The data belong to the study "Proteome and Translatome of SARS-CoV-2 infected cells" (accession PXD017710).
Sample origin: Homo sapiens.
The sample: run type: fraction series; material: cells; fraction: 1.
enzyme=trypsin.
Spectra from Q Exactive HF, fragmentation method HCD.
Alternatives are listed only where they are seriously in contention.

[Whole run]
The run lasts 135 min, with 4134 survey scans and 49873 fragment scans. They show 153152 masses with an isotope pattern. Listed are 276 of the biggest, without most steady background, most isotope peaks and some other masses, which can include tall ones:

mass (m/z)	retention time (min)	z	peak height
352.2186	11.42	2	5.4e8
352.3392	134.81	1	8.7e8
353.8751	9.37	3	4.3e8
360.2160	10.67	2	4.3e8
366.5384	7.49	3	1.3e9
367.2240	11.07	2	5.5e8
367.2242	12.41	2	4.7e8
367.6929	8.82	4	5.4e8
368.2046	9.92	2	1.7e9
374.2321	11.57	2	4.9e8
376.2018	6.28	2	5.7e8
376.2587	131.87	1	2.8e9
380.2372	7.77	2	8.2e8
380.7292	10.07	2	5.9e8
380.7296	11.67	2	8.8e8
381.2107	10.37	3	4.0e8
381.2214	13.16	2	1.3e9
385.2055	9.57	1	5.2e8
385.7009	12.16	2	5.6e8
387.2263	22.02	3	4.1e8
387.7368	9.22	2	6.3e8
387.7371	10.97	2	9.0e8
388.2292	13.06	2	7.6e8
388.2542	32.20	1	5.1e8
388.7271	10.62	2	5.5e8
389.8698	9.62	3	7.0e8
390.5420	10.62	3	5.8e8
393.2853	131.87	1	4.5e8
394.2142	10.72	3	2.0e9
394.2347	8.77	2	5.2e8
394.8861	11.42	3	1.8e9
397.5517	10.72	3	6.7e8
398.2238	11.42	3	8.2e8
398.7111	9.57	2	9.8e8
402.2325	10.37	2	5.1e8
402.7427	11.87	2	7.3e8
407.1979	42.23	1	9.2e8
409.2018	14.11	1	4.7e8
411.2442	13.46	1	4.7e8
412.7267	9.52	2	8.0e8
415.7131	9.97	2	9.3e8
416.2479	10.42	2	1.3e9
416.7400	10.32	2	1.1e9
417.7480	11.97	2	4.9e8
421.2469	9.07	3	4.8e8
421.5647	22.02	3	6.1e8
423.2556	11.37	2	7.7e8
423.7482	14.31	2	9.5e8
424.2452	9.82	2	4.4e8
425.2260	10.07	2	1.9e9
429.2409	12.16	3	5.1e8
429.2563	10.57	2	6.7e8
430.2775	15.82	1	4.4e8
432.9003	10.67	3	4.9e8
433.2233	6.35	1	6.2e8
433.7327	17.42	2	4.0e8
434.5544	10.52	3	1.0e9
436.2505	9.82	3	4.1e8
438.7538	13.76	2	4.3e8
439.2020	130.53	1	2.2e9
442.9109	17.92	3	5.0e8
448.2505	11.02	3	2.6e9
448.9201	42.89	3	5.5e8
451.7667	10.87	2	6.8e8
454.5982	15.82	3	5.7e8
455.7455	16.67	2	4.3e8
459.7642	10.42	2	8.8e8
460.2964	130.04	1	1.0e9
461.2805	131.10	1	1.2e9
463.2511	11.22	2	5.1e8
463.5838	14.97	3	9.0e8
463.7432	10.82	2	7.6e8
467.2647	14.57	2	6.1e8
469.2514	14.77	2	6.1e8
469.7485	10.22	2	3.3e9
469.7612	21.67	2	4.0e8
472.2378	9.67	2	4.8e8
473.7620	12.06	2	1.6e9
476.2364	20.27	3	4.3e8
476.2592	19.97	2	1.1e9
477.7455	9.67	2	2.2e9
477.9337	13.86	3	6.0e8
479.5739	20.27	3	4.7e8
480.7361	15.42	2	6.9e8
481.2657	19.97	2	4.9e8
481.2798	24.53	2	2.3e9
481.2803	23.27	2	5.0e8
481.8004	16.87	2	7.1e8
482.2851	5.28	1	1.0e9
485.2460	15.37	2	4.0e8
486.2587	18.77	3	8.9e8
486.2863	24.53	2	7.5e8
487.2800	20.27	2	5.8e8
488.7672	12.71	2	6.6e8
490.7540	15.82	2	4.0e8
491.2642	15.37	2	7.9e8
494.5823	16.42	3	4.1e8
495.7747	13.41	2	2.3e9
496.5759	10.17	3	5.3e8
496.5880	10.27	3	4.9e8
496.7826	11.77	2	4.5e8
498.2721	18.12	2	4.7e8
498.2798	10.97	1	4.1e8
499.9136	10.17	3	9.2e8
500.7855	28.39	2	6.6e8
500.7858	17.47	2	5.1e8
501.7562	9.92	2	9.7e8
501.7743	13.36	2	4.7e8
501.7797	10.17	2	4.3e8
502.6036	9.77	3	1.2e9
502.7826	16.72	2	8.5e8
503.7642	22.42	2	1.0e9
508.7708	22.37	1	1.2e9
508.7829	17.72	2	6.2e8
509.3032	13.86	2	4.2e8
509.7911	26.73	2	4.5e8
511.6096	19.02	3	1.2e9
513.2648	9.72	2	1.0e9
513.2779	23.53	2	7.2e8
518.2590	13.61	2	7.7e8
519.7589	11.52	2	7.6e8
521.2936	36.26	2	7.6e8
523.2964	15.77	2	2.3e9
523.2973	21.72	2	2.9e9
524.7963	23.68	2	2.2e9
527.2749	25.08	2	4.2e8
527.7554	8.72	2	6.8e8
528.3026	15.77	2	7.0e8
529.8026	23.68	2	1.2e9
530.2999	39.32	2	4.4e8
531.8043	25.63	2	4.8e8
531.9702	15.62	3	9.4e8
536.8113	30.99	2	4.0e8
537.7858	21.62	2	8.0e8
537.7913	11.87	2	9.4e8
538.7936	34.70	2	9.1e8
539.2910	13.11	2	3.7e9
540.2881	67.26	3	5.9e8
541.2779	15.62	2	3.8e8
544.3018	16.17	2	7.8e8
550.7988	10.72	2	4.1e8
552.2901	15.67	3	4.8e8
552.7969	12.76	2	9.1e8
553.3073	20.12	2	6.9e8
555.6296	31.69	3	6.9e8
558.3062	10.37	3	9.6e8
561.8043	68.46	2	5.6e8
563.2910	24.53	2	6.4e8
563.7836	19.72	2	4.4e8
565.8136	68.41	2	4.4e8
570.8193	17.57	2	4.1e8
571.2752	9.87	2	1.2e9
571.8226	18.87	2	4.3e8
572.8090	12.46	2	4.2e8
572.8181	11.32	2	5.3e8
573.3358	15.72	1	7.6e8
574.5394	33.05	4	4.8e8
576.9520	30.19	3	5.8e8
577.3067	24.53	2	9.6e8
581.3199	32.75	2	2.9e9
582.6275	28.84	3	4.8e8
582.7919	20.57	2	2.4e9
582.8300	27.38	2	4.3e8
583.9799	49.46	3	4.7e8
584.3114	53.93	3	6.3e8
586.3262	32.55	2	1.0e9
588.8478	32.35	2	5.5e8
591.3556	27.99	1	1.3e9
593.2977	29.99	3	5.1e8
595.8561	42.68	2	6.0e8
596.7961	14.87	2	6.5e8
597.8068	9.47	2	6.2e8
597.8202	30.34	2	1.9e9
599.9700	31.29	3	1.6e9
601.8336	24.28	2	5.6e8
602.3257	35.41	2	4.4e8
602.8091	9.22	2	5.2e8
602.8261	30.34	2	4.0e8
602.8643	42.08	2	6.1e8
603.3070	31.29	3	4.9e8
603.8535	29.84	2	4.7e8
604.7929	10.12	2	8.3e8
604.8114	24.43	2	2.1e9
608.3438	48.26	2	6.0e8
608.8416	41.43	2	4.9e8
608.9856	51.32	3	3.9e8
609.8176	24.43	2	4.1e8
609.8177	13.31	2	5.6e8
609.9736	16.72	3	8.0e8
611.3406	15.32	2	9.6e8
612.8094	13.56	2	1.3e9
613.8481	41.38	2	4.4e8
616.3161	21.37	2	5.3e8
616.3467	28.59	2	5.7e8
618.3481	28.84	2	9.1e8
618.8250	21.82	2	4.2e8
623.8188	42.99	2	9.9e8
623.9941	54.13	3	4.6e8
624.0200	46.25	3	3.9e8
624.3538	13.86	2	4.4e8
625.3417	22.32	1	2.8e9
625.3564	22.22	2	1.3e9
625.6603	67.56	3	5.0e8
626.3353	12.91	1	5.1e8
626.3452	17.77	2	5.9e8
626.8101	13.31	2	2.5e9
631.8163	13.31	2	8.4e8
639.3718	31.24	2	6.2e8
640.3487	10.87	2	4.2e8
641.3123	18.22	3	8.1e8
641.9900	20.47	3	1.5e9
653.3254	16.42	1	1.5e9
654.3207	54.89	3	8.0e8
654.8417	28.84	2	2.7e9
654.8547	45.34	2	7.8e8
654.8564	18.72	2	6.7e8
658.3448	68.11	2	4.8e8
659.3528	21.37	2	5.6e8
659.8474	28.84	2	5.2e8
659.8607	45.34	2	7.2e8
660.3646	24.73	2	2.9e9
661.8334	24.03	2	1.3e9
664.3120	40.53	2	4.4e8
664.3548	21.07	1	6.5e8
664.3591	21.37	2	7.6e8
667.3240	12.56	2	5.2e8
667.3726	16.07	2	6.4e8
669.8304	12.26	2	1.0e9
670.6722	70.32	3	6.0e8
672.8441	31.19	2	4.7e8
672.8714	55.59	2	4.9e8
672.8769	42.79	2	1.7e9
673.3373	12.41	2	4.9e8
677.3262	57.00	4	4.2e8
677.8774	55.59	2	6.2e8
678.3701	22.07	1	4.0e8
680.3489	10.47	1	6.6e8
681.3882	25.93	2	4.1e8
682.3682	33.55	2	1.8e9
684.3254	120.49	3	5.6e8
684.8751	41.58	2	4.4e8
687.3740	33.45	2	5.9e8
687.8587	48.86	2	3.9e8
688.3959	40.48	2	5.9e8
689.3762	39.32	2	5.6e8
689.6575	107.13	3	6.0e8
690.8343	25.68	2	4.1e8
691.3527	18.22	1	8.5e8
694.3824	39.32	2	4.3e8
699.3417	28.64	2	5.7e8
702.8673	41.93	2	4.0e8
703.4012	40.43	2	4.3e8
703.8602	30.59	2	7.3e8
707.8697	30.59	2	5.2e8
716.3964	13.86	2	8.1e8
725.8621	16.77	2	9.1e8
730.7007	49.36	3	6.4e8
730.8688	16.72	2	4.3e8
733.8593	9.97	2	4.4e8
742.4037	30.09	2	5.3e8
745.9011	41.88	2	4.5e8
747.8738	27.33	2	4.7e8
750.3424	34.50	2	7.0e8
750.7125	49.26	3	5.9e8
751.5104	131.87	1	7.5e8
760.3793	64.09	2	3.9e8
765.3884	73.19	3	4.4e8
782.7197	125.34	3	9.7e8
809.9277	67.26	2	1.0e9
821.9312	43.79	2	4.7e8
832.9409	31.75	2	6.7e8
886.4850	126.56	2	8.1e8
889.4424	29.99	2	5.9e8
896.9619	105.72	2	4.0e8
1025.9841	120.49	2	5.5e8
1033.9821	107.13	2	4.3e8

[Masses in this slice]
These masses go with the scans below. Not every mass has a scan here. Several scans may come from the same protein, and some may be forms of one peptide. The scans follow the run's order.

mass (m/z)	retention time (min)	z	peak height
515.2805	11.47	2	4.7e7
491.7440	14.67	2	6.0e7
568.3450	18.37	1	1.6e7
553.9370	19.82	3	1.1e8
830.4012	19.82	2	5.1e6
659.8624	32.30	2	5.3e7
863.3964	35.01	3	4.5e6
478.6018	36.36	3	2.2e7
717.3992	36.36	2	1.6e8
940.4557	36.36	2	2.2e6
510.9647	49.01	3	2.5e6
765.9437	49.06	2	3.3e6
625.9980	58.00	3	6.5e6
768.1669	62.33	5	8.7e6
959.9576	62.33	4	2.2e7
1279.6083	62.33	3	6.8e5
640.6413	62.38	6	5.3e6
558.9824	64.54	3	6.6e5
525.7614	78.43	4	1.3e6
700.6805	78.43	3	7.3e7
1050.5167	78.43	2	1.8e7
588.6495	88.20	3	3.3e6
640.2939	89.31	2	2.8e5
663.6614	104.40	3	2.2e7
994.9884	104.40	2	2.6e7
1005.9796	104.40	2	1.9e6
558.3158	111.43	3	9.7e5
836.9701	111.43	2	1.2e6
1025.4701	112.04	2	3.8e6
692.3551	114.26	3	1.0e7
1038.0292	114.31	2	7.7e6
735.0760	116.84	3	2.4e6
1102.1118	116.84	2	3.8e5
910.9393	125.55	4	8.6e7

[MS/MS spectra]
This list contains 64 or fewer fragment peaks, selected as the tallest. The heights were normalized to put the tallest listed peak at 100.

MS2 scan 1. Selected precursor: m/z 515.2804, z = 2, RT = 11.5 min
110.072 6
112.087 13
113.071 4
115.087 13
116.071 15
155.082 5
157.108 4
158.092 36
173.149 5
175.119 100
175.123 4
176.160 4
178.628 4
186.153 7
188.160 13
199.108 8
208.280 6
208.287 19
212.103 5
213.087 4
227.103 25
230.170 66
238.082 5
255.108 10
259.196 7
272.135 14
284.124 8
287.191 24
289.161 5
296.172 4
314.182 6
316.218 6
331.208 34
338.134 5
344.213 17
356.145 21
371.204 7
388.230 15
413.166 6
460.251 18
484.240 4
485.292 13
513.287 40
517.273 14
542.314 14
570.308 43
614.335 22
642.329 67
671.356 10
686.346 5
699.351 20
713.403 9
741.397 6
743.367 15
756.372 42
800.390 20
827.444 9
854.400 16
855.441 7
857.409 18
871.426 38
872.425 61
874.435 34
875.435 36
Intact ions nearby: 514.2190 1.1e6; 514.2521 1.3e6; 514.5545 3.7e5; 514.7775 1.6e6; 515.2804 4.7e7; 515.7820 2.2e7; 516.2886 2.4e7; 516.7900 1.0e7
Ions assigned:
mz,ion
175.119,y1 +R
331.208,y3 +GV
460.251,y4 +E
686.346,y6 +PE
743.367,y7 +G
287.191,b1 +[+229.1629]-G
344.213,b2 +G
570.308,b4 +PE
699.351,b5 +E
756.372,b6 +G
855.441,b7 +V
157.108,y1-H2O
158.092,y1-NH3
314.182,y3-NH3
259.196,a1
316.218,a2
542.314,a4
671.356,a5
827.444,a7
284.124,internal-GPE
338.134,internal-PEE-H2O
356.145,internal-PEE
413.166,internal-GPEE
112.087,imm. R-NH3
230.170,cleaved tag
Candidates, best first:
1. [+229.1629]-GGPEEGVR: 90%
2. [+229.1629]-GPEEVNR: 10%
Protein: Nuclear receptor coactivator 5 (NCOA5, Q9HCD5)

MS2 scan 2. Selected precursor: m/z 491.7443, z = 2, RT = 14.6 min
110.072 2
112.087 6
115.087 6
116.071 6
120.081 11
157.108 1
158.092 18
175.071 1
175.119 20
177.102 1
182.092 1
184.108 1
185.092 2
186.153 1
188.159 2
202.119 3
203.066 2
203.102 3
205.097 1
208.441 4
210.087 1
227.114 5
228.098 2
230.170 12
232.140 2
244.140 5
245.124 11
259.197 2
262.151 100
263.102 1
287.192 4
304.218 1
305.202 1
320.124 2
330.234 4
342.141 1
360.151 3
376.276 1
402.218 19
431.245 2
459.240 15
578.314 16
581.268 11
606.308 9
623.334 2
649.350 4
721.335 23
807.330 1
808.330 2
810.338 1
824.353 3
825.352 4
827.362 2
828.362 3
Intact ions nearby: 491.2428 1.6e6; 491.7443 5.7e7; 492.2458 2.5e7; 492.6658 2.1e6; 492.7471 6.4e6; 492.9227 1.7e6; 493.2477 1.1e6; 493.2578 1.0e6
Ions assigned:
mz,ion
175.119,y1 +R
262.151,y2 +S
581.268,y5 +GFD
287.192,b1 +[+229.1629]-G
402.218,b2 +D
459.240,b3 +G
606.308,b4 +F
721.335,b5 +D
157.108,y1-H2O
158.092,y1-NH3
244.140,y2-H2O
245.124,y2-NH3
360.151,y3-NH3
259.197,a1
431.245,a3
578.314,a4
175.071,internal-DS-CO
177.102,internal-GF-CO
203.066,internal-DS
205.097,internal-GF
263.102,internal-FD
320.124,internal-DGF
112.087,imm. R-NH3
120.081,imm. F
230.170,cleaved tag
Candidates, best first:
1. [+229.1629]-GDGFDSR: 99%
Protein: SERPINE1 mRNA-binding protein 1 (SERBP1, Q8NC51)

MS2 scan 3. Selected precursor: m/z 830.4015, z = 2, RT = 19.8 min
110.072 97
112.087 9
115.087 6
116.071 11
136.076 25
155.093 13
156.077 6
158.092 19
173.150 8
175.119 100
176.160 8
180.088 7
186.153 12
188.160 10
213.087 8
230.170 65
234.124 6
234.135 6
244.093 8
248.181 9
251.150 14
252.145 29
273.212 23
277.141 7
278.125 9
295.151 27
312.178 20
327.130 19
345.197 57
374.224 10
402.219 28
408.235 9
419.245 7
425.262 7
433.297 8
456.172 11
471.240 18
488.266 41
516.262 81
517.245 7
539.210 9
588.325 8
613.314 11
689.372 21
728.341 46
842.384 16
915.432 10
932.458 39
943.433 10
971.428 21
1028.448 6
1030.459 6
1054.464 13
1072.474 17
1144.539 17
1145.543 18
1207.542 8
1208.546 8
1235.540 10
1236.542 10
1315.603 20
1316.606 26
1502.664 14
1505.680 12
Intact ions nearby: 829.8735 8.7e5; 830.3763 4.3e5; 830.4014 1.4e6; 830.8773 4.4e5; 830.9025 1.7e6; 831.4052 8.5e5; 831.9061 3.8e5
Ions assigned:
mz,ion
175.119,y1 +R
312.178,y2 +H
425.262,y3 +L
588.325,y4 +Y
689.372,y5 +T
932.458,y7 +NE
1144.539,y9 +PD
1315.603,y11 +GN
345.197,b1 +[+229.1629]-D
402.219,b2 +G
516.262,b3 +N
613.314,b4 +P
728.341,b5 +D
842.384,b6 +N
971.428,b7 +E
1072.474,b8 +T
1235.540,b9 +Y
158.092,y1-NH3
295.151,y2-NH3
408.235,y3-NH3
915.432,y7-NH3
1030.459,y8-NH3
1054.464,b8-H2O
374.224,a2
488.266,a3
943.433,a7
1207.542,a9
213.087,internal-PD
244.093,internal-NE
251.150,internal-LH
327.130,internal-NPD
456.172,internal-PDNE
110.072,imm. H
112.087,imm. R-NH3
136.076,imm. Y
230.170,cleaved tag
1145.543,y9+i
1208.546,a9+i
1236.542,b9+i
1316.606,y11+i
Candidates, best first:
1. [+229.1629]-DGNPDNETYLHR: 99%
Protein: ATP-dependent RNA helicase DDX19A (DDX19A, Q9NUU7) (or a close relative)

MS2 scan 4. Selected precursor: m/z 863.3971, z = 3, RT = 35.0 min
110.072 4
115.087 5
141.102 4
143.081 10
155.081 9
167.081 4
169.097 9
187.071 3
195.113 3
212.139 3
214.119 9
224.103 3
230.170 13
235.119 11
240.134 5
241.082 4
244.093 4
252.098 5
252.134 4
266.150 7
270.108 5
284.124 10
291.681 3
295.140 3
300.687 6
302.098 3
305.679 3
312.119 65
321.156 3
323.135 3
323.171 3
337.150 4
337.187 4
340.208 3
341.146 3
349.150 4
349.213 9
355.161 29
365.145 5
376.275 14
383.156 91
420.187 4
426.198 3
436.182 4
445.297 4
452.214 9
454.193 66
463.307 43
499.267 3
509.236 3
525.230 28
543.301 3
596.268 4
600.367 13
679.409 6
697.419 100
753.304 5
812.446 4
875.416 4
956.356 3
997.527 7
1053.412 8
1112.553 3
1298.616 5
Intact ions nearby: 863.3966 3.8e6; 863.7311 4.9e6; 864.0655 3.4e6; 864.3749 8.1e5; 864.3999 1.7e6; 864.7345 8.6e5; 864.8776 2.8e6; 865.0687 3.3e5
Ions assigned: none made
Candidates, best first: unassigned

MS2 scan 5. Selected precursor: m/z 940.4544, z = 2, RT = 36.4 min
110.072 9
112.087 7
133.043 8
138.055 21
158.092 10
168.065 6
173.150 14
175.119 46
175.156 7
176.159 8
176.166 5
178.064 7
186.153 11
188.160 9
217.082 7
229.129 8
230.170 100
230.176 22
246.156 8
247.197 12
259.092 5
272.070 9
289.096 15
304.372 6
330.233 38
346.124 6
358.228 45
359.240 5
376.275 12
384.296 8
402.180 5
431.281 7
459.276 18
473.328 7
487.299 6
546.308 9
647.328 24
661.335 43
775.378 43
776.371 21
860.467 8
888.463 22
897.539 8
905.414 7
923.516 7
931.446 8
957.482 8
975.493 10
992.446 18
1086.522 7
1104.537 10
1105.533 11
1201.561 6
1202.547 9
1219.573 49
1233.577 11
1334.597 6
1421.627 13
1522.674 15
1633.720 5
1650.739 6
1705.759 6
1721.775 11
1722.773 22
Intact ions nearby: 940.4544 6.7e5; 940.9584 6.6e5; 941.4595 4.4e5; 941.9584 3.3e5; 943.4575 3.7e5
Ions assigned:
mz,ion
175.119,y1 +R
246.156,y2 +A
359.240,y3 +L
487.299,y4 +Q
647.328,y5 +C[+57.0215]
776.371,y6 +E
905.414,y7 +E
992.446,y8 +S
1105.533,y9 +L
1219.573,y10 +N
1334.597,y11 +D
1421.627,y12 +S
1522.674,y13 +T
358.228,b1 +[+229.1629]-Q
459.276,b2 +T
546.308,b3 +S
661.335,b4 +D
775.378,b5 +N
888.463,b6 +L
975.493,b7 +S
1104.537,b8 +E
1233.577,b9 +E
158.092,y1-NH3
229.129,y2-NH3
1201.561,y10-H2O
1202.547,y10-NH3
957.482,b7-H2O
1086.522,b8-H2O
330.233,a1
431.281,a2
860.467,a6
931.446,precursor-H2O(2+)
217.082,internal-SE
259.092,internal-EE
289.096,internal-C[+57.0215]Q
346.124,internal-SEE
402.180,internal-C[+57.0215]QL
112.087,imm. R-NH3
133.043,imm. C(cam)
230.170,cleaved tag
Candidates, best first:
1. [+229.1629]-QTSDNLSEEC[+57.0215]QLAR: 99%
Protein: Aftiphilin (AFTPH, Q6ULP2)

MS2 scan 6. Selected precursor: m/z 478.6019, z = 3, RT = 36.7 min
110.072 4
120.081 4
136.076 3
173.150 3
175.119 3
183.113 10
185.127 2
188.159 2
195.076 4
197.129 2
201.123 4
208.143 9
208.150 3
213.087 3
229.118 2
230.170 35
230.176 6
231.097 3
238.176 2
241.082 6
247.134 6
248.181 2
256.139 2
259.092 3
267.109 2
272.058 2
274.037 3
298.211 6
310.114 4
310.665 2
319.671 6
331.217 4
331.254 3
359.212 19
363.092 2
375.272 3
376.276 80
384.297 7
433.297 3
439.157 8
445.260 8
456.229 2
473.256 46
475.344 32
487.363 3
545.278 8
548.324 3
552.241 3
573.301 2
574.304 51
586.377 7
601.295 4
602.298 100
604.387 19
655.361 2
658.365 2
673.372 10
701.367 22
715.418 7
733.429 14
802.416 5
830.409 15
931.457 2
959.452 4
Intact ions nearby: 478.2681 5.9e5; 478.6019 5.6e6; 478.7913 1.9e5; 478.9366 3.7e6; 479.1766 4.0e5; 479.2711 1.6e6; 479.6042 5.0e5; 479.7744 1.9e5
Ions assigned:
mz,ion
376.276,y1 +K[+229.1629]
475.344,y2 +V
238.176,y2(2+)
604.387,y3 +E
733.429,y4 +E
359.212,b1 +[+229.1629]-E
473.256,b2 +N
602.298,b3 +E
701.367,b4 +V
830.409,b5 +E
959.452,b6 +E
586.377,y3-H2O
715.418,y4-H2O
456.229,b2-NH3
331.217,a1
445.260,a2
574.304,a3
673.372,a4
802.416,a5
931.457,a6
201.123,internal-EV-CO
229.118,internal-EV
231.097,internal-EE-CO
241.082,internal-EE-H2O
259.092,internal-EE
230.170,cleaved tag
Candidates, best first:
1. [+229.1629]-ENEVEEVK[+229.1629]: 99%
Protein: SERPINE1 mRNA-binding protein 1 (SERBP1, Q8NC51)

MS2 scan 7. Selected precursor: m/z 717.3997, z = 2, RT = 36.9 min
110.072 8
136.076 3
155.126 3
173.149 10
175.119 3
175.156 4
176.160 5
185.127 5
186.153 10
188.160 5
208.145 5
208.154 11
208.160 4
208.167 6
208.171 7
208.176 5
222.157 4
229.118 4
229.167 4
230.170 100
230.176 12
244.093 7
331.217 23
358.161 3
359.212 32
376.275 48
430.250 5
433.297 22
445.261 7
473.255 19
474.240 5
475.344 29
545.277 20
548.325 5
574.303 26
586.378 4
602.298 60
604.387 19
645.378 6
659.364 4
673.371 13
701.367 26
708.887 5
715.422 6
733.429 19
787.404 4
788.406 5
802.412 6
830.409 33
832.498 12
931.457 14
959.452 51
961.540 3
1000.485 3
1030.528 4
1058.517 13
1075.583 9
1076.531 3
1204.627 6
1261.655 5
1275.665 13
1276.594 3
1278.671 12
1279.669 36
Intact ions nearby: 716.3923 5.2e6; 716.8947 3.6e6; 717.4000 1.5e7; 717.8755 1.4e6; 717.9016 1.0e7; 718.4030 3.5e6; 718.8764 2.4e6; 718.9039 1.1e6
Same neutral mass as scan 6, at another charge and at about the same time. Recurring here: scan 6's b3, b4, b5, b6, y1, y2, y3 and y4.
Ions assigned:
mz,ion
376.275,y1 +K[+229.1629]
475.344,y2 +V
604.387,y3 +E
733.429,y4 +E
832.498,y5 +V
961.540,y6 +E
1075.583,y7 +N
359.212,b1 +[+229.1629]-E
473.255,b2 +N
602.298,b3 +E
701.367,b4 +V
830.409,b5 +E
959.452,b6 +E
1058.517,b7 +V
586.378,y3-H2O
715.422,y4-H2O
331.217,a1
445.261,a2
574.303,a3
673.371,a4
802.412,a5
931.457,a6
1030.528,a7
708.887,precursor-NH3(2+)
229.118,internal-EV
244.093,internal-NE
358.161,internal-EVE
230.170,cleaved tag
Candidates, best first:
1. [+229.1629]-ENEVEEVK[+229.1629]: 99%
Protein: SERPINE1 mRNA-binding protein 1 (SERBP1, Q8NC51)

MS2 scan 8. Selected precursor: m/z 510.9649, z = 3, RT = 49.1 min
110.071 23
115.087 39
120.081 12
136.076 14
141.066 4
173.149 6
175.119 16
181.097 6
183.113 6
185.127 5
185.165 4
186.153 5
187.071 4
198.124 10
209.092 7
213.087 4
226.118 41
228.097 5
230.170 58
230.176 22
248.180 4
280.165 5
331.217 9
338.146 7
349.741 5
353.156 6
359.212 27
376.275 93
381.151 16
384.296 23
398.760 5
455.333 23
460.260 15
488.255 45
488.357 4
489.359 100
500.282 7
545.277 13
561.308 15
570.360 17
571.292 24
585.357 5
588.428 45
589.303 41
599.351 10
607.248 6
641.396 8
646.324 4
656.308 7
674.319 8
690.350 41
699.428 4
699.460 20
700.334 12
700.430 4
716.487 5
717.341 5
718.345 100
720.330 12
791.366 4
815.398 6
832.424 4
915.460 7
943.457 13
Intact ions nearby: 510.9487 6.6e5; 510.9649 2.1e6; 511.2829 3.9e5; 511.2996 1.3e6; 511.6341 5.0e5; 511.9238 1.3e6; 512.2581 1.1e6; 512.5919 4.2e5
Ions assigned:
mz,ion
376.275,y1 +K[+229.1629]
489.359,y2 +L
588.428,y3 +V
716.487,y4 +Q
359.212,b1 +[+229.1629]-E
488.255,b2 +E
589.303,b3 +T
718.345,b4 +E
815.398,b5 +P
943.457,b6 +Q
699.460,y4-NH3
398.760,y5-NH3(2+)
571.292,b3-H2O
700.334,b4-H2O
331.217,a1
460.260,a2
561.308,a3
690.350,a4
915.460,a6
198.124,internal-PQ-CO
226.118,internal-PQ
230.170,cleaved tag
Candidates, best first:
1. [+229.1629]-EETEPQVLK[+229.1629]: 99%
Protein: tRNA (guanine(6)-N(2))-methyltransferase THUMP3 (THUMPD3, Q9BV44)

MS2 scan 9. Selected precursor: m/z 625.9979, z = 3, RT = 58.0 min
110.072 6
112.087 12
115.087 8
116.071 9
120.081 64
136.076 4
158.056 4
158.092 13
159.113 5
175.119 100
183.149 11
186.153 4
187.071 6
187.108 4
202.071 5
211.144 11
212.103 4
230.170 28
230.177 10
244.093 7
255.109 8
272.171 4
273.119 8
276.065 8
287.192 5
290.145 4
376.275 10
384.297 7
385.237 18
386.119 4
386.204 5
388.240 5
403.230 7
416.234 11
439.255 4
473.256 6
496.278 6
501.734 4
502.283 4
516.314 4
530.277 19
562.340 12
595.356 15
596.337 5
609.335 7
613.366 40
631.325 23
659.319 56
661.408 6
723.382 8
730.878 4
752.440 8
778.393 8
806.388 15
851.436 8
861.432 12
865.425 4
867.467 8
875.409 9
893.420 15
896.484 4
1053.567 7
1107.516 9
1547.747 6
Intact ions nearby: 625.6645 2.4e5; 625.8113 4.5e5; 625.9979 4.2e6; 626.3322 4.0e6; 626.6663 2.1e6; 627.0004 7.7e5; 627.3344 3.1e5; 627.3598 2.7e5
Ions assigned:
mz,ion
175.119,y1 +R
290.145,y2 +D
403.230,y3 +I
516.314,y4 +I
613.366,y5 +P
385.237,y6(2+) +R
609.335,y10(2+)
730.878,y13(2+) +GGE
287.192,b1 +[+229.1629]-G
416.234,b2 +E
473.256,b3 +G
530.277,b4 +G
659.319,b5 +E
806.388,b6 +F
893.420,b7 +S
1107.516,b9 +VD
851.436,b14(2+)
158.092,y1-NH3
273.119,y2-NH3
386.204,y3-NH3
595.356,y5-H2O
596.337,y5-NH3
752.440,y6-NH3
867.467,y7-NH3
1053.567,y9-NH3
875.409,b7-H2O
388.240,a2
502.283,a4
631.325,a5
778.393,a6
865.425,a7
159.113,internal-SV-CO
183.149,internal-PI-CO
187.071,internal-EG
187.108,internal-SV
211.144,internal-PI
244.093,internal-EGG
439.255,internal-PIID
112.087,imm. R-NH3
120.081,imm. F
230.170,cleaved tag
Candidates, best first:
1. [+229.1629]-GEGGEFSVDRPIIDR: 99%
Protein: SERPINE1 mRNA-binding protein 1 (SERBP1, Q8NC51)

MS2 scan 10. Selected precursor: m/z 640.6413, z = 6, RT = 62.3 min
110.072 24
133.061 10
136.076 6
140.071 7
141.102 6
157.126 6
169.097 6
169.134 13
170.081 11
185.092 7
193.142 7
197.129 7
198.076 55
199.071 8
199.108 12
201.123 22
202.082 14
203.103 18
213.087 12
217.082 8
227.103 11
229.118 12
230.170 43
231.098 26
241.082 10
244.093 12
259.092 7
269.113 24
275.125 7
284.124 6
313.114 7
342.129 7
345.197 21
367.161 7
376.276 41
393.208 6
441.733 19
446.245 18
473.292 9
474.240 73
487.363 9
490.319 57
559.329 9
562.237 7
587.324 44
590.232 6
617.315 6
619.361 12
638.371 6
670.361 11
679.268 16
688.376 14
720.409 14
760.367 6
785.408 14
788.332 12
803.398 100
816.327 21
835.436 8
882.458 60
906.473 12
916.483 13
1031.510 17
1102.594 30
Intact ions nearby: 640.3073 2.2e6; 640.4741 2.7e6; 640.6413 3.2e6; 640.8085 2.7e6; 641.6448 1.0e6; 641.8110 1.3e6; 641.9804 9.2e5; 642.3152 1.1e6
Ions assigned:
mz,ion
376.276,y1 +K[+229.1629]
490.319,y2 +N
619.361,y3 +E
720.409,y4 +T
835.436,y5 +D
906.473,y6 +A
1102.594,y8 +PV
345.197,b1 +[+229.1629]-D
474.240,b2 +E
587.324,b3 +L
688.376,b4 +T
803.398,b5 +D
916.483,b6 +L
1031.510,b7 +D
473.292,y2-NH3
670.361,b4-H2O
446.245,a2
559.329,a3
169.134,internal-PV-CO
197.129,internal-PV
199.071,internal-TD-H2O
199.108,internal-TP
201.123,internal-VT
202.082,internal-SN
203.103,internal-TE-CO
213.087,internal-TE-H2O
217.082,internal-TD
227.103,internal-PE
229.118,internal-DL
231.098,internal-TE
241.082,internal-EE-H2O
244.093,internal-DQ
259.092,internal-EE
275.125,internal-HH
284.124,internal-PEG
679.268,internal-PEGEEH
110.072,imm. H
230.170,cleaved tag
Candidates, best first:
1. [+229.1629]-DELTDLDQSNVTEETPEGEEHHPVADTENK[+229.1629] isolated at M+2: 90%
Protein: a variant or close relative of SERPINE1 mRNA-binding protein 1 (SERBP1, Q8NC51)

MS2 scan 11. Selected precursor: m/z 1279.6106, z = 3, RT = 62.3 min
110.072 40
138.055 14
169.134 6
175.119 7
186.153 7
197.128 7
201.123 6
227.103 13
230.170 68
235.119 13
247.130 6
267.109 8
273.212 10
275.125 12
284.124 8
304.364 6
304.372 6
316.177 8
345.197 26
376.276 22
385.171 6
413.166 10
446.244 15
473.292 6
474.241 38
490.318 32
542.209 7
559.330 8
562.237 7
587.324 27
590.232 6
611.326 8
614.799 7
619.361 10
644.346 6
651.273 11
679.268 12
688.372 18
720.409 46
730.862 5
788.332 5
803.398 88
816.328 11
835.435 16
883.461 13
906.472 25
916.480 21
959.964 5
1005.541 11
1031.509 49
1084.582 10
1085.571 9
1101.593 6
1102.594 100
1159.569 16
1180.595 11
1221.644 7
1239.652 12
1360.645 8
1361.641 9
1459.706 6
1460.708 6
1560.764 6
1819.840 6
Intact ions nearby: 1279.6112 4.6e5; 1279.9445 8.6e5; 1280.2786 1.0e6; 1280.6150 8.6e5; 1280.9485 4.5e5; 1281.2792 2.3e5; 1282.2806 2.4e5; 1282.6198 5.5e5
Ions assigned:
mz,ion
376.276,y1 +K[+229.1629]
490.318,y2 +N
619.361,y3 +E
720.409,y4 +T
835.435,y5 +D
906.472,y6 +A
1005.541,y7 +V
1102.594,y8 +P
1239.652,y9 +H
345.197,b1 +[+229.1629]-D
474.241,b2 +E
587.324,b3 +L
688.372,b4 +T
803.398,b5 +D
916.480,b6 +L
1031.509,b7 +D
1159.569,b8 +Q
1360.645,b10 +SN
1459.706,b11 +V
1560.764,b12 +T
473.292,y2-NH3
1084.582,y8-H2O
1085.571,y8-NH3
1221.644,y9-H2O
611.326,y9-H2O(2+)
446.244,a2
559.330,a3
169.134,internal-PV-CO
197.128,internal-PV
201.123,internal-VT
227.103,internal-PE
235.119,internal-HP
247.130,internal-HH-CO
267.109,internal-EH
275.125,internal-HH
284.124,internal-PEG
385.171,internal-TPEG
413.166,internal-PEGE
542.209,internal-PEGEE
679.268,internal-PEGEEH
110.072,imm. H
230.170,cleaved tag
1361.641,b10+i
1460.708,b11+i
Candidates, best first:
1. [+229.1629]-DELTDLDQSNVTEETPEGEEHHPVADTENK[+229.1629]: 99%
Protein: a variant or close relative of SERPINE1 mRNA-binding protein 1 (SERBP1, Q8NC51)

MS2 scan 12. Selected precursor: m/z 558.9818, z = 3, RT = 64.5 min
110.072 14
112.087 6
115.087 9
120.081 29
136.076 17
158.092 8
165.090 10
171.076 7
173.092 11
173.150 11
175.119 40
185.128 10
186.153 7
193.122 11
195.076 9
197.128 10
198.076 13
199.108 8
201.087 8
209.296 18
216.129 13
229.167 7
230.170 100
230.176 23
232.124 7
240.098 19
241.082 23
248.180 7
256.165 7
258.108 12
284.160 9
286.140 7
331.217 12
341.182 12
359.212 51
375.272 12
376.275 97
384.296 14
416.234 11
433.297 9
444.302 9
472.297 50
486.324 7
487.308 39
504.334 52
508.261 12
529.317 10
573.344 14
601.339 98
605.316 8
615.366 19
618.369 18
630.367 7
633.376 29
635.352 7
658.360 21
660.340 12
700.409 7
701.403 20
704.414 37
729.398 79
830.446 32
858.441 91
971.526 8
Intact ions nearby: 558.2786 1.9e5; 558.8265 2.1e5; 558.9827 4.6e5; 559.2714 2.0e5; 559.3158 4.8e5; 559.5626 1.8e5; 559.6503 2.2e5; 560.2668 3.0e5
Ions assigned:
mz,ion
376.275,y1 +K[+229.1629]
504.334,y2 +Q
633.376,y3 +E
704.414,y4 +A
359.212,b1 +[+229.1629]-E
472.297,b2 +L
601.339,b3 +E
729.398,b4 +Q
858.441,b5 +E
971.526,b6 +L
486.324,y2-H2O
487.308,y2-NH3
615.366,y3-H2O
331.217,a1
444.302,a2
573.344,a3
701.403,a4
830.446,a5
173.092,internal-AE-CO
185.128,internal-LA
201.087,internal-AE
240.098,internal-EQ-H2O
258.108,internal-EQ
230.170,cleaved tag
Candidates, best first:
1. [+229.1629]-ELEQELAEQK[+229.1629]: 99%
Protein: Nesprin-1 (SYNE1, Q8NF91)

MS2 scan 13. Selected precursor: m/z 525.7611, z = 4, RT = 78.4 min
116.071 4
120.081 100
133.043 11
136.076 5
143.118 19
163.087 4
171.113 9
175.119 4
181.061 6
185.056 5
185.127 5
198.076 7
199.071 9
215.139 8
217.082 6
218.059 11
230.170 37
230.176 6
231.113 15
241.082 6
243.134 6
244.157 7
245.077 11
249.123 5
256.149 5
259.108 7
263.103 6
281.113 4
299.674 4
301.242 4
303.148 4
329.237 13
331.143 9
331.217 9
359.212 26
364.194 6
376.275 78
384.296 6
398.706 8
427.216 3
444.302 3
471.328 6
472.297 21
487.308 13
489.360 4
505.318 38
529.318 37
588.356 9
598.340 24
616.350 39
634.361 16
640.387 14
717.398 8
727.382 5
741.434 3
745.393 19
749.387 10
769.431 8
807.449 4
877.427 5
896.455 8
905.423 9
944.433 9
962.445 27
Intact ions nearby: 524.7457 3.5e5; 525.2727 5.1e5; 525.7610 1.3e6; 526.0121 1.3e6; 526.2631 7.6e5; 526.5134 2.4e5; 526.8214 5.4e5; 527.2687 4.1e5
Ions assigned:
mz,ion
376.275,y1 +K[+229.1629]
505.318,y2 +E
634.361,y3 +E
749.387,y4 +D
896.455,y5 +F
359.212,b1 +[+229.1629]-E
472.297,b2 +L
529.318,b3 +G
616.350,b4 +S
745.393,b5 +E
905.423,b6 +C[+57.0215]
962.445,b7 +G
487.308,y2-H2O
244.157,y2-H2O(2+)
598.340,b4-H2O
727.382,b5-H2O
944.433,b7-H2O
331.217,a1
444.302,a2
588.356,a4
717.398,a5
877.427,a6
143.118,internal-LG-CO
171.113,internal-LG
199.071,internal-SE-H2O
215.139,internal-IE-CO
217.082,internal-SE
218.059,internal-C[+57.0215]G
243.134,internal-IE
245.077,internal-DE
263.103,internal-FD
331.143,internal-C[+57.0215]GI
120.081,imm. F
133.043,imm. C(cam)
230.170,cleaved tag
Candidates, best first:
1. [+229.1629]-ELGSEC[+57.0215]GIEFDEEK[+229.1629]: 99%
Protein: Dolichyl-diphosphooligosaccharide--protein glycosyltransferase 48 kDa subunit (DDOST, P39656)

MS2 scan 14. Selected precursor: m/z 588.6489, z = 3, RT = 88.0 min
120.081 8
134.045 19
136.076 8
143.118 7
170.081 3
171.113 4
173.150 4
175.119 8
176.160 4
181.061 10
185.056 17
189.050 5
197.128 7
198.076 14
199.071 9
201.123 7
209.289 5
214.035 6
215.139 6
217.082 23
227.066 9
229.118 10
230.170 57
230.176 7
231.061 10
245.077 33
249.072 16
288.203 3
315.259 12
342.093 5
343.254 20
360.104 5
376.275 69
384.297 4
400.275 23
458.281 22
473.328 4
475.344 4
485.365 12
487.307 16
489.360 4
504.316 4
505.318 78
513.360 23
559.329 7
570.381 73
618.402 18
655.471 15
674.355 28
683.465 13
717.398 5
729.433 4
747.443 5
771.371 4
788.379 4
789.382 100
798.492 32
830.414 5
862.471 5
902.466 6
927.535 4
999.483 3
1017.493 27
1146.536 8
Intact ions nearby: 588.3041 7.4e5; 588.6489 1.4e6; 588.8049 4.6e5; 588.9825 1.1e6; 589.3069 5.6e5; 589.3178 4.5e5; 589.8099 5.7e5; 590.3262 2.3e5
Ions assigned:
mz,ion
376.275,y1 +K[+229.1629]
505.318,y2 +E
618.402,y3 +I
747.443,y4 +E
862.471,y5 +D
343.254,b1 +[+229.1629]-L
458.281,b2 +D
559.329,b3 +T
674.355,b4 +D
789.382,b5 +D
902.466,b6 +L
1017.493,b7 +D
1146.536,b8 +E
487.307,y2-H2O
729.433,y4-H2O
771.371,b5-H2O
999.483,b7-H2O
315.259,a1
199.071,internal-DT-H2O
201.123,internal-DL-CO
217.082,internal-DT
227.066,internal-DE-H2O
229.118,internal-DL
231.061,internal-DD
245.077,internal-DE
230.170,cleaved tag
Candidates, best first:
1. [+229.1629]-LDTDDLDEIEK[+229.1629]: 99%
Protein: ATP-dependent RNA helicase DDX19A (DDX19A, Q9NUU7) (or a close relative)

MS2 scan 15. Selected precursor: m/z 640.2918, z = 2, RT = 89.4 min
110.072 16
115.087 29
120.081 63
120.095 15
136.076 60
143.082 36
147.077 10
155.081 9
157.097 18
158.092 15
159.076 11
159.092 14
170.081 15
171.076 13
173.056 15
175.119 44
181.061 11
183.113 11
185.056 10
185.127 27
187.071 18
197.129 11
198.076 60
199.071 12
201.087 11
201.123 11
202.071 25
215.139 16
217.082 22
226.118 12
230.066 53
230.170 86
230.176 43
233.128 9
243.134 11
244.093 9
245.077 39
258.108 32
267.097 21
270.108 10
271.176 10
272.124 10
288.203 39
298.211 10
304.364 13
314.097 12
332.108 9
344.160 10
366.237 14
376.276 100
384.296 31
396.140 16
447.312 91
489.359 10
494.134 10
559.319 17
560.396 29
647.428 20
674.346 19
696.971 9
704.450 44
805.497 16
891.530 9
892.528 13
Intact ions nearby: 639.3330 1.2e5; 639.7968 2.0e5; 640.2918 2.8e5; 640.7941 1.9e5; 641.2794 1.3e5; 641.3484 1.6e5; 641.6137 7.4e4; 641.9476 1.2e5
Ions assigned: none made
Candidates, best first: unknown

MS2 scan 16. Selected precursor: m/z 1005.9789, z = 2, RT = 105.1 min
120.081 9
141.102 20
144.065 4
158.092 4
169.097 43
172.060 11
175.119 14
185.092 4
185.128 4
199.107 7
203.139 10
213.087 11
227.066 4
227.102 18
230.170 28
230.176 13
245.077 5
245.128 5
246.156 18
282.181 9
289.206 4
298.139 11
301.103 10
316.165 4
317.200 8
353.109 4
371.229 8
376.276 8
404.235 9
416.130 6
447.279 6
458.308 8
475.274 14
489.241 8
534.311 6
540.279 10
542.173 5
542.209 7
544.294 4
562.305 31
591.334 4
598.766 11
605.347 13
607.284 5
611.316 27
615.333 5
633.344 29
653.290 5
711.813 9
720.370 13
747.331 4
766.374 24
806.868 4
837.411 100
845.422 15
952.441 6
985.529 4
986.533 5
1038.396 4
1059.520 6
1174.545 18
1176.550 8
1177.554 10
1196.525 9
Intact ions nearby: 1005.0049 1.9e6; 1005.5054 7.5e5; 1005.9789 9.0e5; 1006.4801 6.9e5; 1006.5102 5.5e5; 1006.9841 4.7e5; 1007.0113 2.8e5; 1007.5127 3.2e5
Ions assigned: none made
Candidates, best first: no reliable match

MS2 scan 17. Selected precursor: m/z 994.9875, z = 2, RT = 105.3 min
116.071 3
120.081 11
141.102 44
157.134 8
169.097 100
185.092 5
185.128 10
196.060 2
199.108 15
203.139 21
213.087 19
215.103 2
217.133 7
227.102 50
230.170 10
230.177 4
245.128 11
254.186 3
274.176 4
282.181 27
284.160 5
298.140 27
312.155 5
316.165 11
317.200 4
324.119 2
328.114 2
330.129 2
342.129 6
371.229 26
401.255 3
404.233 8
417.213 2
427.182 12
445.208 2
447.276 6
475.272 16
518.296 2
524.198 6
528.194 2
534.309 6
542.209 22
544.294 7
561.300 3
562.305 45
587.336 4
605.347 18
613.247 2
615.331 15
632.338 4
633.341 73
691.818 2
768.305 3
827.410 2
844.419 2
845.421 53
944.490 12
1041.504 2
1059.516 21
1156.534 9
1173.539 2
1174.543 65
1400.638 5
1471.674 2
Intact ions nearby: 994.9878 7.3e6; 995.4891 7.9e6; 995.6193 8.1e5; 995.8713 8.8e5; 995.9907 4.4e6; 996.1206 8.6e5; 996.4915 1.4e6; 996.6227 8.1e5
Ions assigned:
mz,ion
203.139,y2 +LA
274.176,y3 +A
371.229,y4 +P
518.296,y5 +F
317.200,b1 +[+229.1629]-S
404.233,b2 +S
475.272,b3 +A
562.305,b4 +S
633.341,b5 +A
845.421,b7 +PD
944.490,b8 +V
1059.516,b9 +D
1174.543,b10 +D
1400.638,b12 +PE
1471.674,b13 +A
185.128,y2-H2O
544.294,b4-H2O
615.331,b5-H2O
827.410,b7-H2O
1041.504,b9-H2O
1156.534,b10-H2O
447.276,a3
534.309,a4
605.347,a5
141.102,internal-AP-CO
169.097,internal-AP
185.092,internal-PD-CO
199.108,internal-PE-CO
213.087,internal-PD
215.103,internal-DV
217.133,internal-FP-CO
227.102,internal-PE
245.128,internal-FP
282.181,internal-PAL
298.140,internal-PEA
312.155,internal-PDV
316.165,internal-AFP
324.119,internal-DPE-H2O
328.114,internal-DDP
330.129,internal-DVD
342.129,internal-DPE
427.182,internal-PDVD
445.208,internal-PEAF
542.209,internal-PDVDD
120.081,imm. F
230.170,cleaved tag
Candidates, best first:
1. [+229.1629]-SSASAPDVDDPEAFPALA: 99%
Protein: SERPINE1 mRNA-binding protein 1 (SERBP1, Q8NC51)

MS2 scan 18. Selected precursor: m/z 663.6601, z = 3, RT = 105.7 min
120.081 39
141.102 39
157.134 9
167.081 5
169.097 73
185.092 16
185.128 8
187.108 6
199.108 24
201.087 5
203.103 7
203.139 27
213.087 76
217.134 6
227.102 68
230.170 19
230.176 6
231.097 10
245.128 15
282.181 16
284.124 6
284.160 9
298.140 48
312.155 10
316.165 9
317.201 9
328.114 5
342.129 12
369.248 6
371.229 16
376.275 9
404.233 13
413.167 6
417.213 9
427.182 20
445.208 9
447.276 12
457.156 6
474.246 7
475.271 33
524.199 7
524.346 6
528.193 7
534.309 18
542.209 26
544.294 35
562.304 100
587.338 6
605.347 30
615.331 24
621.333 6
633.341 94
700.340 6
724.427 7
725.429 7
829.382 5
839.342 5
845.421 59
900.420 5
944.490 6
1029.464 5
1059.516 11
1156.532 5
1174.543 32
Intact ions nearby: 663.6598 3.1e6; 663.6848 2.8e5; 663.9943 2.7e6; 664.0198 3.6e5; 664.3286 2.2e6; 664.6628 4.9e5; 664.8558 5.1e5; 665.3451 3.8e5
Same neutral mass as scan 17, in a different charge state and at about the same time. Shared peaks include that scan's b4, b5, b7, b8, b9, b10, y2 and y4.
Ions assigned:
mz,ion
203.139,y2 +LA
371.229,y4 +PA
317.201,b1 +[+229.1629]-S
404.233,b2 +S
475.271,b3 +A
562.304,b4 +S
633.341,b5 +A
845.421,b7 +PD
944.490,b8 +V
1059.516,b9 +D
1174.543,b10 +D
185.128,y2-H2O
544.294,b4-H2O
615.331,b5-H2O
1156.532,b10-H2O
447.276,a3
534.309,a4
605.347,a5
141.102,internal-AP-CO
169.097,internal-AP
185.092,internal-PD-CO
199.108,internal-PE-CO
201.087,internal-EA
213.087,internal-PD
217.134,internal-FP-CO
227.102,internal-PE
245.128,internal-FP
282.181,internal-PAL
284.124,internal-APD
298.140,internal-PEA
312.155,internal-PDV
316.165,internal-AFP
328.114,internal-DDP
342.129,internal-DPE
413.167,internal-DPEA
427.182,internal-PDVD
445.208,internal-PEAF
457.156,internal-DDPE
542.209,internal-PDVDD
120.081,imm. F
230.170,cleaved tag
Candidates, best first:
1. [+229.1629]-SSASAPDVDDPEAFPALA: 99%
Protein: SERPINE1 mRNA-binding protein 1 (SERBP1, Q8NC51)

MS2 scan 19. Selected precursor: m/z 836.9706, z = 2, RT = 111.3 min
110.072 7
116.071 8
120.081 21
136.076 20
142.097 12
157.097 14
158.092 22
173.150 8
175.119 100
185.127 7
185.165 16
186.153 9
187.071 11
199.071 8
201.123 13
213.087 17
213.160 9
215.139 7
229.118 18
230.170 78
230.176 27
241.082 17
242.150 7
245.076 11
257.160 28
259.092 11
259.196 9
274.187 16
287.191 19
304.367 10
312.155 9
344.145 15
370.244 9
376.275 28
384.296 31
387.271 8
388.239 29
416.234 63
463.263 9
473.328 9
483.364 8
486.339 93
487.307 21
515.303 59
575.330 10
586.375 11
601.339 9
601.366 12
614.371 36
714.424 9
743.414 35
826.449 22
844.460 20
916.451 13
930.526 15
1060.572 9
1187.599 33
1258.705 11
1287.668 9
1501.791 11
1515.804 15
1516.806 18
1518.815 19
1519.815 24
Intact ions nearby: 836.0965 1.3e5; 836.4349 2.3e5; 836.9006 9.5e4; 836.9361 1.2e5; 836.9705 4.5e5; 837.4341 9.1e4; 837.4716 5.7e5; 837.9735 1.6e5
Ions assigned:
mz,ion
175.119,y1 +R
274.187,y2 +V
387.271,y3 +I
486.339,y4 +V
601.366,y5 +D
930.526,y8 +TVE
287.191,b1 +[+229.1629]-G
416.234,b2 +E
515.303,b3 +V
614.371,b4 +V
743.414,b5 +E
844.460,b6 +T
1187.599,b9 +VED
158.092,y1-NH3
257.160,y2-NH3
370.244,y3-NH3
826.449,b6-H2O
259.196,a1
388.239,a2
487.307,a3
586.375,a4
185.165,internal-VI-CO
201.123,internal-TV
213.160,internal-VI
229.118,internal-EV
245.076,internal-ED
344.145,internal-VED
230.170,cleaved tag
Candidates, best first:
1. [+229.1629]-GEVVETVEDVIVR: 99%
Protein: Bromodomain-containing protein 8 (BRD8, Q9H0E9)

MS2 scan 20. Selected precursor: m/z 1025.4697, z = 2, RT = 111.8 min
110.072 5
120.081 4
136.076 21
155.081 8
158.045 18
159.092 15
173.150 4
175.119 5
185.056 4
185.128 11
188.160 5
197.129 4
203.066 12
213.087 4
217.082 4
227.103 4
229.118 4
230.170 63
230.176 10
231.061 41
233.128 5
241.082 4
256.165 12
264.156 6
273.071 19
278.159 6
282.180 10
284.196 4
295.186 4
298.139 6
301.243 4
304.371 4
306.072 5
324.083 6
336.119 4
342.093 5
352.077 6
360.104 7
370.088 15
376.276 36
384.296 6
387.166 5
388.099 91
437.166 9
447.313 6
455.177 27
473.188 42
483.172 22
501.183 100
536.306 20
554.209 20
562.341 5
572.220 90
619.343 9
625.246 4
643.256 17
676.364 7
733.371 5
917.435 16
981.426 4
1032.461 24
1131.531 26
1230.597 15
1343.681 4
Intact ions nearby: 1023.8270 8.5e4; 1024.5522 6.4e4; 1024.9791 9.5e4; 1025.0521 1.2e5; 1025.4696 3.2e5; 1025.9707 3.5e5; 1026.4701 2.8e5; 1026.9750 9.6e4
Ions assigned: none made
Candidates, best first: no peptide assigned

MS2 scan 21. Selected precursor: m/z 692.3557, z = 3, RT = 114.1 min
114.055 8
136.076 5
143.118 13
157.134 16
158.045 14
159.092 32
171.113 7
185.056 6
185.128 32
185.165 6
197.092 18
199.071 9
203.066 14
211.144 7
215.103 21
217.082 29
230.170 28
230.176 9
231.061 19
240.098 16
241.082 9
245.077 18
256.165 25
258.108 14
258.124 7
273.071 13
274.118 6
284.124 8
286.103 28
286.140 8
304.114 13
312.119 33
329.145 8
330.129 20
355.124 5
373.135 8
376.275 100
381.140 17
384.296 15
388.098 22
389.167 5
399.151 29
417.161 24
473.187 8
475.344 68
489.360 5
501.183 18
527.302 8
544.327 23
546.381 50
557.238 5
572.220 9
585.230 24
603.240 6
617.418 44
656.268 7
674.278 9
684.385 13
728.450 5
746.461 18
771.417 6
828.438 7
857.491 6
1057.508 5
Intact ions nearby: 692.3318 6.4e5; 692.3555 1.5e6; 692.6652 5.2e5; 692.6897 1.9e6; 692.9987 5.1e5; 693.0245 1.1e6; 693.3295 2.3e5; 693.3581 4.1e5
Ions assigned:
mz,ion
376.275,y1 +K[+229.1629]
475.344,y2 +V
546.381,y3 +A
617.418,y4 +A
746.461,y5 +E
114.055,b1 +[+42.0106]-A
215.103,b2 +T
330.129,b3 +D
417.161,b4 +S
603.240,b5 +W
674.278,b6 +A
728.450,y5-H2O
857.491,y6-NH3
197.092,b2-H2O
312.119,b3-H2O
399.151,b4-H2O
585.230,b5-H2O
656.268,b6-H2O
389.167,a4
143.118,internal-AV-CO
157.134,internal-AL-CO
171.113,internal-AV
185.056,internal-DS-H2O
185.128,internal-AL
199.071,internal-TD-H2O
203.066,internal-DS
217.082,internal-TD
240.098,internal-EQ-H2O
245.077,internal-DE
256.165,internal-ALA
258.108,internal-EQ
258.124,internal-WA
274.118,internal-SW
286.103,internal-TDS-H2O
286.140,internal-AVD
304.114,internal-TDS
329.145,internal-QEA
355.124,internal-DEQ-H2O
373.135,internal-DEQ
159.092,imm. W
230.170,cleaved tag
Candidates, best first:
1. [+42.0106]-ATDSWALAVDEQEAAVK[+229.1629]: 99%
Protein: ATP-dependent RNA helicase DDX19A (DDX19A, Q9NUU7)

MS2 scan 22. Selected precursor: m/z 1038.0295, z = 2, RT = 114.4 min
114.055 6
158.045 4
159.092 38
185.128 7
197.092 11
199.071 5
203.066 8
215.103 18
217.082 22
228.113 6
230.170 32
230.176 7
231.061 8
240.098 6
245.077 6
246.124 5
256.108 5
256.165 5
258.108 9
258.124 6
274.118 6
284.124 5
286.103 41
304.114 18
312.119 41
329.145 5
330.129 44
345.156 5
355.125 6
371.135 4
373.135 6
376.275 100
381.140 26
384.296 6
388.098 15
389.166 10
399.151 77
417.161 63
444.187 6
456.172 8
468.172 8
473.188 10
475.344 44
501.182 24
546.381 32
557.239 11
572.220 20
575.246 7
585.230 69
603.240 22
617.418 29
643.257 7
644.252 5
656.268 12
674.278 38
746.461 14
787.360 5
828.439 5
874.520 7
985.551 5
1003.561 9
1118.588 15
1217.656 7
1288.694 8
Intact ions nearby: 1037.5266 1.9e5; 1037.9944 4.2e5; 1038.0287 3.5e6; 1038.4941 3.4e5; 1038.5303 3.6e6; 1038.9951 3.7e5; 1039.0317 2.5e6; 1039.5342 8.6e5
The same neutral mass as scan 21, in a different charge state and at about the same time. Shared peaks include scan 21's b4, b5, b6, y1, y2, y3, y4 and y5.
Ions assigned:
mz,ion
376.275,y1 +K[+229.1629]
475.344,y2 +V
546.381,y3 +A
617.418,y4 +A
746.461,y5 +E
874.520,y6 +Q
1003.561,y7 +E
1118.588,y8 +D
1217.656,y9 +V
1288.694,y10 +A
114.055,b1 +[+42.0106]-A
215.103,b2 +T
330.129,b3 +D
417.161,b4 +S
603.240,b5 +W
674.278,b6 +A
787.360,b7 +L
985.551,y7-H2O
197.092,b2-H2O
312.119,b3-H2O
399.151,b4-H2O
585.230,b5-H2O
656.268,b6-H2O
389.166,a4
575.246,a5
185.128,internal-AL
199.071,internal-TD-H2O
203.066,internal-DS
217.082,internal-TD
240.098,internal-EQ-H2O
245.077,internal-DE
246.124,internal-SW-CO
256.108,internal-SW-H2O
256.165,internal-ALA
258.108,internal-EQ
258.124,internal-WA
274.118,internal-SW
286.103,internal-TDS-H2O
304.114,internal-TDS
329.145,internal-QEA
345.156,internal-SWA
355.125,internal-DEQ-H2O
373.135,internal-DEQ
159.092,imm. W
230.170,cleaved tag
Candidates, best first:
1. [+42.0106]-ATDSWALAVDEQEAAVK[+229.1629]: 99%
Protein: ATP-dependent RNA helicase DDX19A (DDX19A, Q9NUU7)

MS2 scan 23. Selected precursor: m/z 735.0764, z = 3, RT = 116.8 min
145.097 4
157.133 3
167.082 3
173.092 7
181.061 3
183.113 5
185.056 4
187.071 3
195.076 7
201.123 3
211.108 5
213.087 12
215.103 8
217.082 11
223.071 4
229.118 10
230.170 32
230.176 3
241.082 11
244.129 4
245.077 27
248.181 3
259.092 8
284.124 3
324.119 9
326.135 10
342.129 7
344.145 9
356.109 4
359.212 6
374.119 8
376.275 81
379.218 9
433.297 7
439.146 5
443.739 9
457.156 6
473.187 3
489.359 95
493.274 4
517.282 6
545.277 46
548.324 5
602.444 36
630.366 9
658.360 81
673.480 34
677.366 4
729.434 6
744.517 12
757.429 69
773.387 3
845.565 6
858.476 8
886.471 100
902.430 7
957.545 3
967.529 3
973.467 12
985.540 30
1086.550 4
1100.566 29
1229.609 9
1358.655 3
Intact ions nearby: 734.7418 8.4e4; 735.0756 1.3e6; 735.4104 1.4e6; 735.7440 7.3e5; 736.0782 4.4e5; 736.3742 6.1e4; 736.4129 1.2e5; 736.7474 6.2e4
Ions assigned:
mz,ion
376.275,y1 +K[+229.1629]
489.359,y2 +L
602.444,y3 +I
673.480,y4 +A
744.517,y5 +A
845.565,y6 +T
359.212,b1 +[+229.1629]-E
545.277,b3 +GE
658.360,b4 +I
757.429,b5 +V
886.471,b6 +E
985.540,b7 +V
1100.566,b8 +D
1229.609,b9 +E
1358.655,b10 +E
967.529,b7-H2O
517.282,a3
630.366,a4
729.434,a5
858.476,a6
957.545,a7
145.097,internal-TA-CO
173.092,internal-TA
187.071,internal-GE
201.123,internal-VE-CO
211.108,internal-VE-H2O
215.103,internal-VD
217.082,internal-DE-CO
229.118,internal-VE
241.082,internal-EE-H2O
244.129,internal-TAA
245.077,internal-DE
259.092,internal-EE
326.135,internal-EVD-H2O
344.145,internal-EVD
356.109,internal-DEE-H2O
374.119,internal-DEE
473.187,internal-EVDE
230.170,cleaved tag
Candidates, best first:
1. [+229.1629]-EGEIVEVDEETAAILK[+229.1629]: 99%
Protein: Arsenite methyltransferase (AS3MT, Q9HBK9)

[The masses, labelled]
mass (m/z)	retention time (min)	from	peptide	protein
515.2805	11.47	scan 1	[+229.1629]-GGPEEGVR	NCOA5
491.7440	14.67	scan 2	[+229.1629]-GDGFDSR	SERBP1
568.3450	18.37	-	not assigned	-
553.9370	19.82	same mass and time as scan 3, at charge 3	[+229.1629]-DGNPDNETYLHR	DDX19A (or a close relative)
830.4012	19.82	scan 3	[+229.1629]-DGNPDNETYLHR	DDX19A (or a close relative)
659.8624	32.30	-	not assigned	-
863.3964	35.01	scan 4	not assigned	-
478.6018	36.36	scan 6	[+229.1629]-ENEVEEVK[+229.1629]	SERBP1
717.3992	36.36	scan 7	[+229.1629]-ENEVEEVK[+229.1629]	SERBP1
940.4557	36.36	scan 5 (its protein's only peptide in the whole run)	[+229.1629]-QTSDNLSEEC[+57.0215]QLAR	AFTPH (rests on one peptide)
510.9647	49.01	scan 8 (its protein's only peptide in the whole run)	[+229.1629]-EETEPQVLK[+229.1629]	THUMPD3 (rests on one peptide)
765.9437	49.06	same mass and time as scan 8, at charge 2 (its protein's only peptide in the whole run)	[+229.1629]-EETEPQVLK[+229.1629]	THUMPD3 (rests on one peptide)
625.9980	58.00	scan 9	[+229.1629]-GEGGEFSVDRPIIDR	SERBP1
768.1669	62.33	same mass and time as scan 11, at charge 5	[+229.1629]-DELTDLDQSNVTEETPEGEEHHPVADTENK[+229.1629]	a variant or close relative of SERBP1
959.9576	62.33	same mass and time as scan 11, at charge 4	[+229.1629]-DELTDLDQSNVTEETPEGEEHHPVADTENK[+229.1629]	a variant or close relative of SERBP1
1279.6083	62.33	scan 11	[+229.1629]-DELTDLDQSNVTEETPEGEEHHPVADTENK[+229.1629]	a variant or close relative of SERBP1
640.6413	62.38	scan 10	[+229.1629]-DELTDLDQSNVTEETPEGEEHHPVADTENK[+229.1629] isolated at M+2	a variant or close relative of SERBP1
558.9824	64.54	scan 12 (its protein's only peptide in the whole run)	[+229.1629]-ELEQELAEQK[+229.1629]	SYNE1 (rests on one peptide)
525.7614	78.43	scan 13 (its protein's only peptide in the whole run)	[+229.1629]-ELGSEC[+57.0215]GIEFDEEK[+229.1629]	DDOST (rests on one peptide)
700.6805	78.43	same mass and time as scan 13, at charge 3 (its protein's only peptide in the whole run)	[+229.1629]-ELGSEC[+57.0215]GIEFDEEK[+229.1629]	DDOST (rests on one peptide)
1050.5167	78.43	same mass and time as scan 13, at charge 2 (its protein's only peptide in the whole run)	[+229.1629]-ELGSEC[+57.0215]GIEFDEEK[+229.1629]	DDOST (rests on one peptide)
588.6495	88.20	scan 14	[+229.1629]-LDTDDLDEIEK[+229.1629]	DDX19A (or a close relative)
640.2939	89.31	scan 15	not assigned	-
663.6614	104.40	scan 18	[+229.1629]-SSASAPDVDDPEAFPALA	SERBP1
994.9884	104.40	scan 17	[+229.1629]-SSASAPDVDDPEAFPALA	SERBP1
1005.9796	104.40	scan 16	not assigned	-
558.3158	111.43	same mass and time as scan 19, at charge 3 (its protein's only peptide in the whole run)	[+229.1629]-GEVVETVEDVIVR	BRD8 (rests on one peptide)
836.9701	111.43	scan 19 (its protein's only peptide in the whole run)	[+229.1629]-GEVVETVEDVIVR	BRD8 (rests on one peptide)
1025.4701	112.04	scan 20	not assigned	-
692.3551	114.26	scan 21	[+42.0106]-ATDSWALAVDEQEAAVK[+229.1629]	DDX19A
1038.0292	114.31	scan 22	[+42.0106]-ATDSWALAVDEQEAAVK[+229.1629]	DDX19A
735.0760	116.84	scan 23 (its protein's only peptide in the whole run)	[+229.1629]-EGEIVEVDEETAAILK[+229.1629]	AS3MT (rests on one peptide)
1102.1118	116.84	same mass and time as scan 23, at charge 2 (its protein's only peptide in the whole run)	[+229.1629]-EGEIVEVDEETAAILK[+229.1629]	AS3MT (rests on one peptide)
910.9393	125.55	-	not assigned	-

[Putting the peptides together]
- Scans 2, 6, 7, 9, 10, 11, 17 and 18: 5 peptides of SERPINE1 mRNA-binding protein 1 (SERBP1, Q8NC51) or of its close relatives.
- Scans 3, 14, 21 and 22: 3 peptides of ATP-dependent RNA helicase DDX19A (DDX19A, Q9NUU7). These scans cover residues 2-18, 414-425 and 465-475 of its 478 residues. 2 of the peptides could also come from a close relative.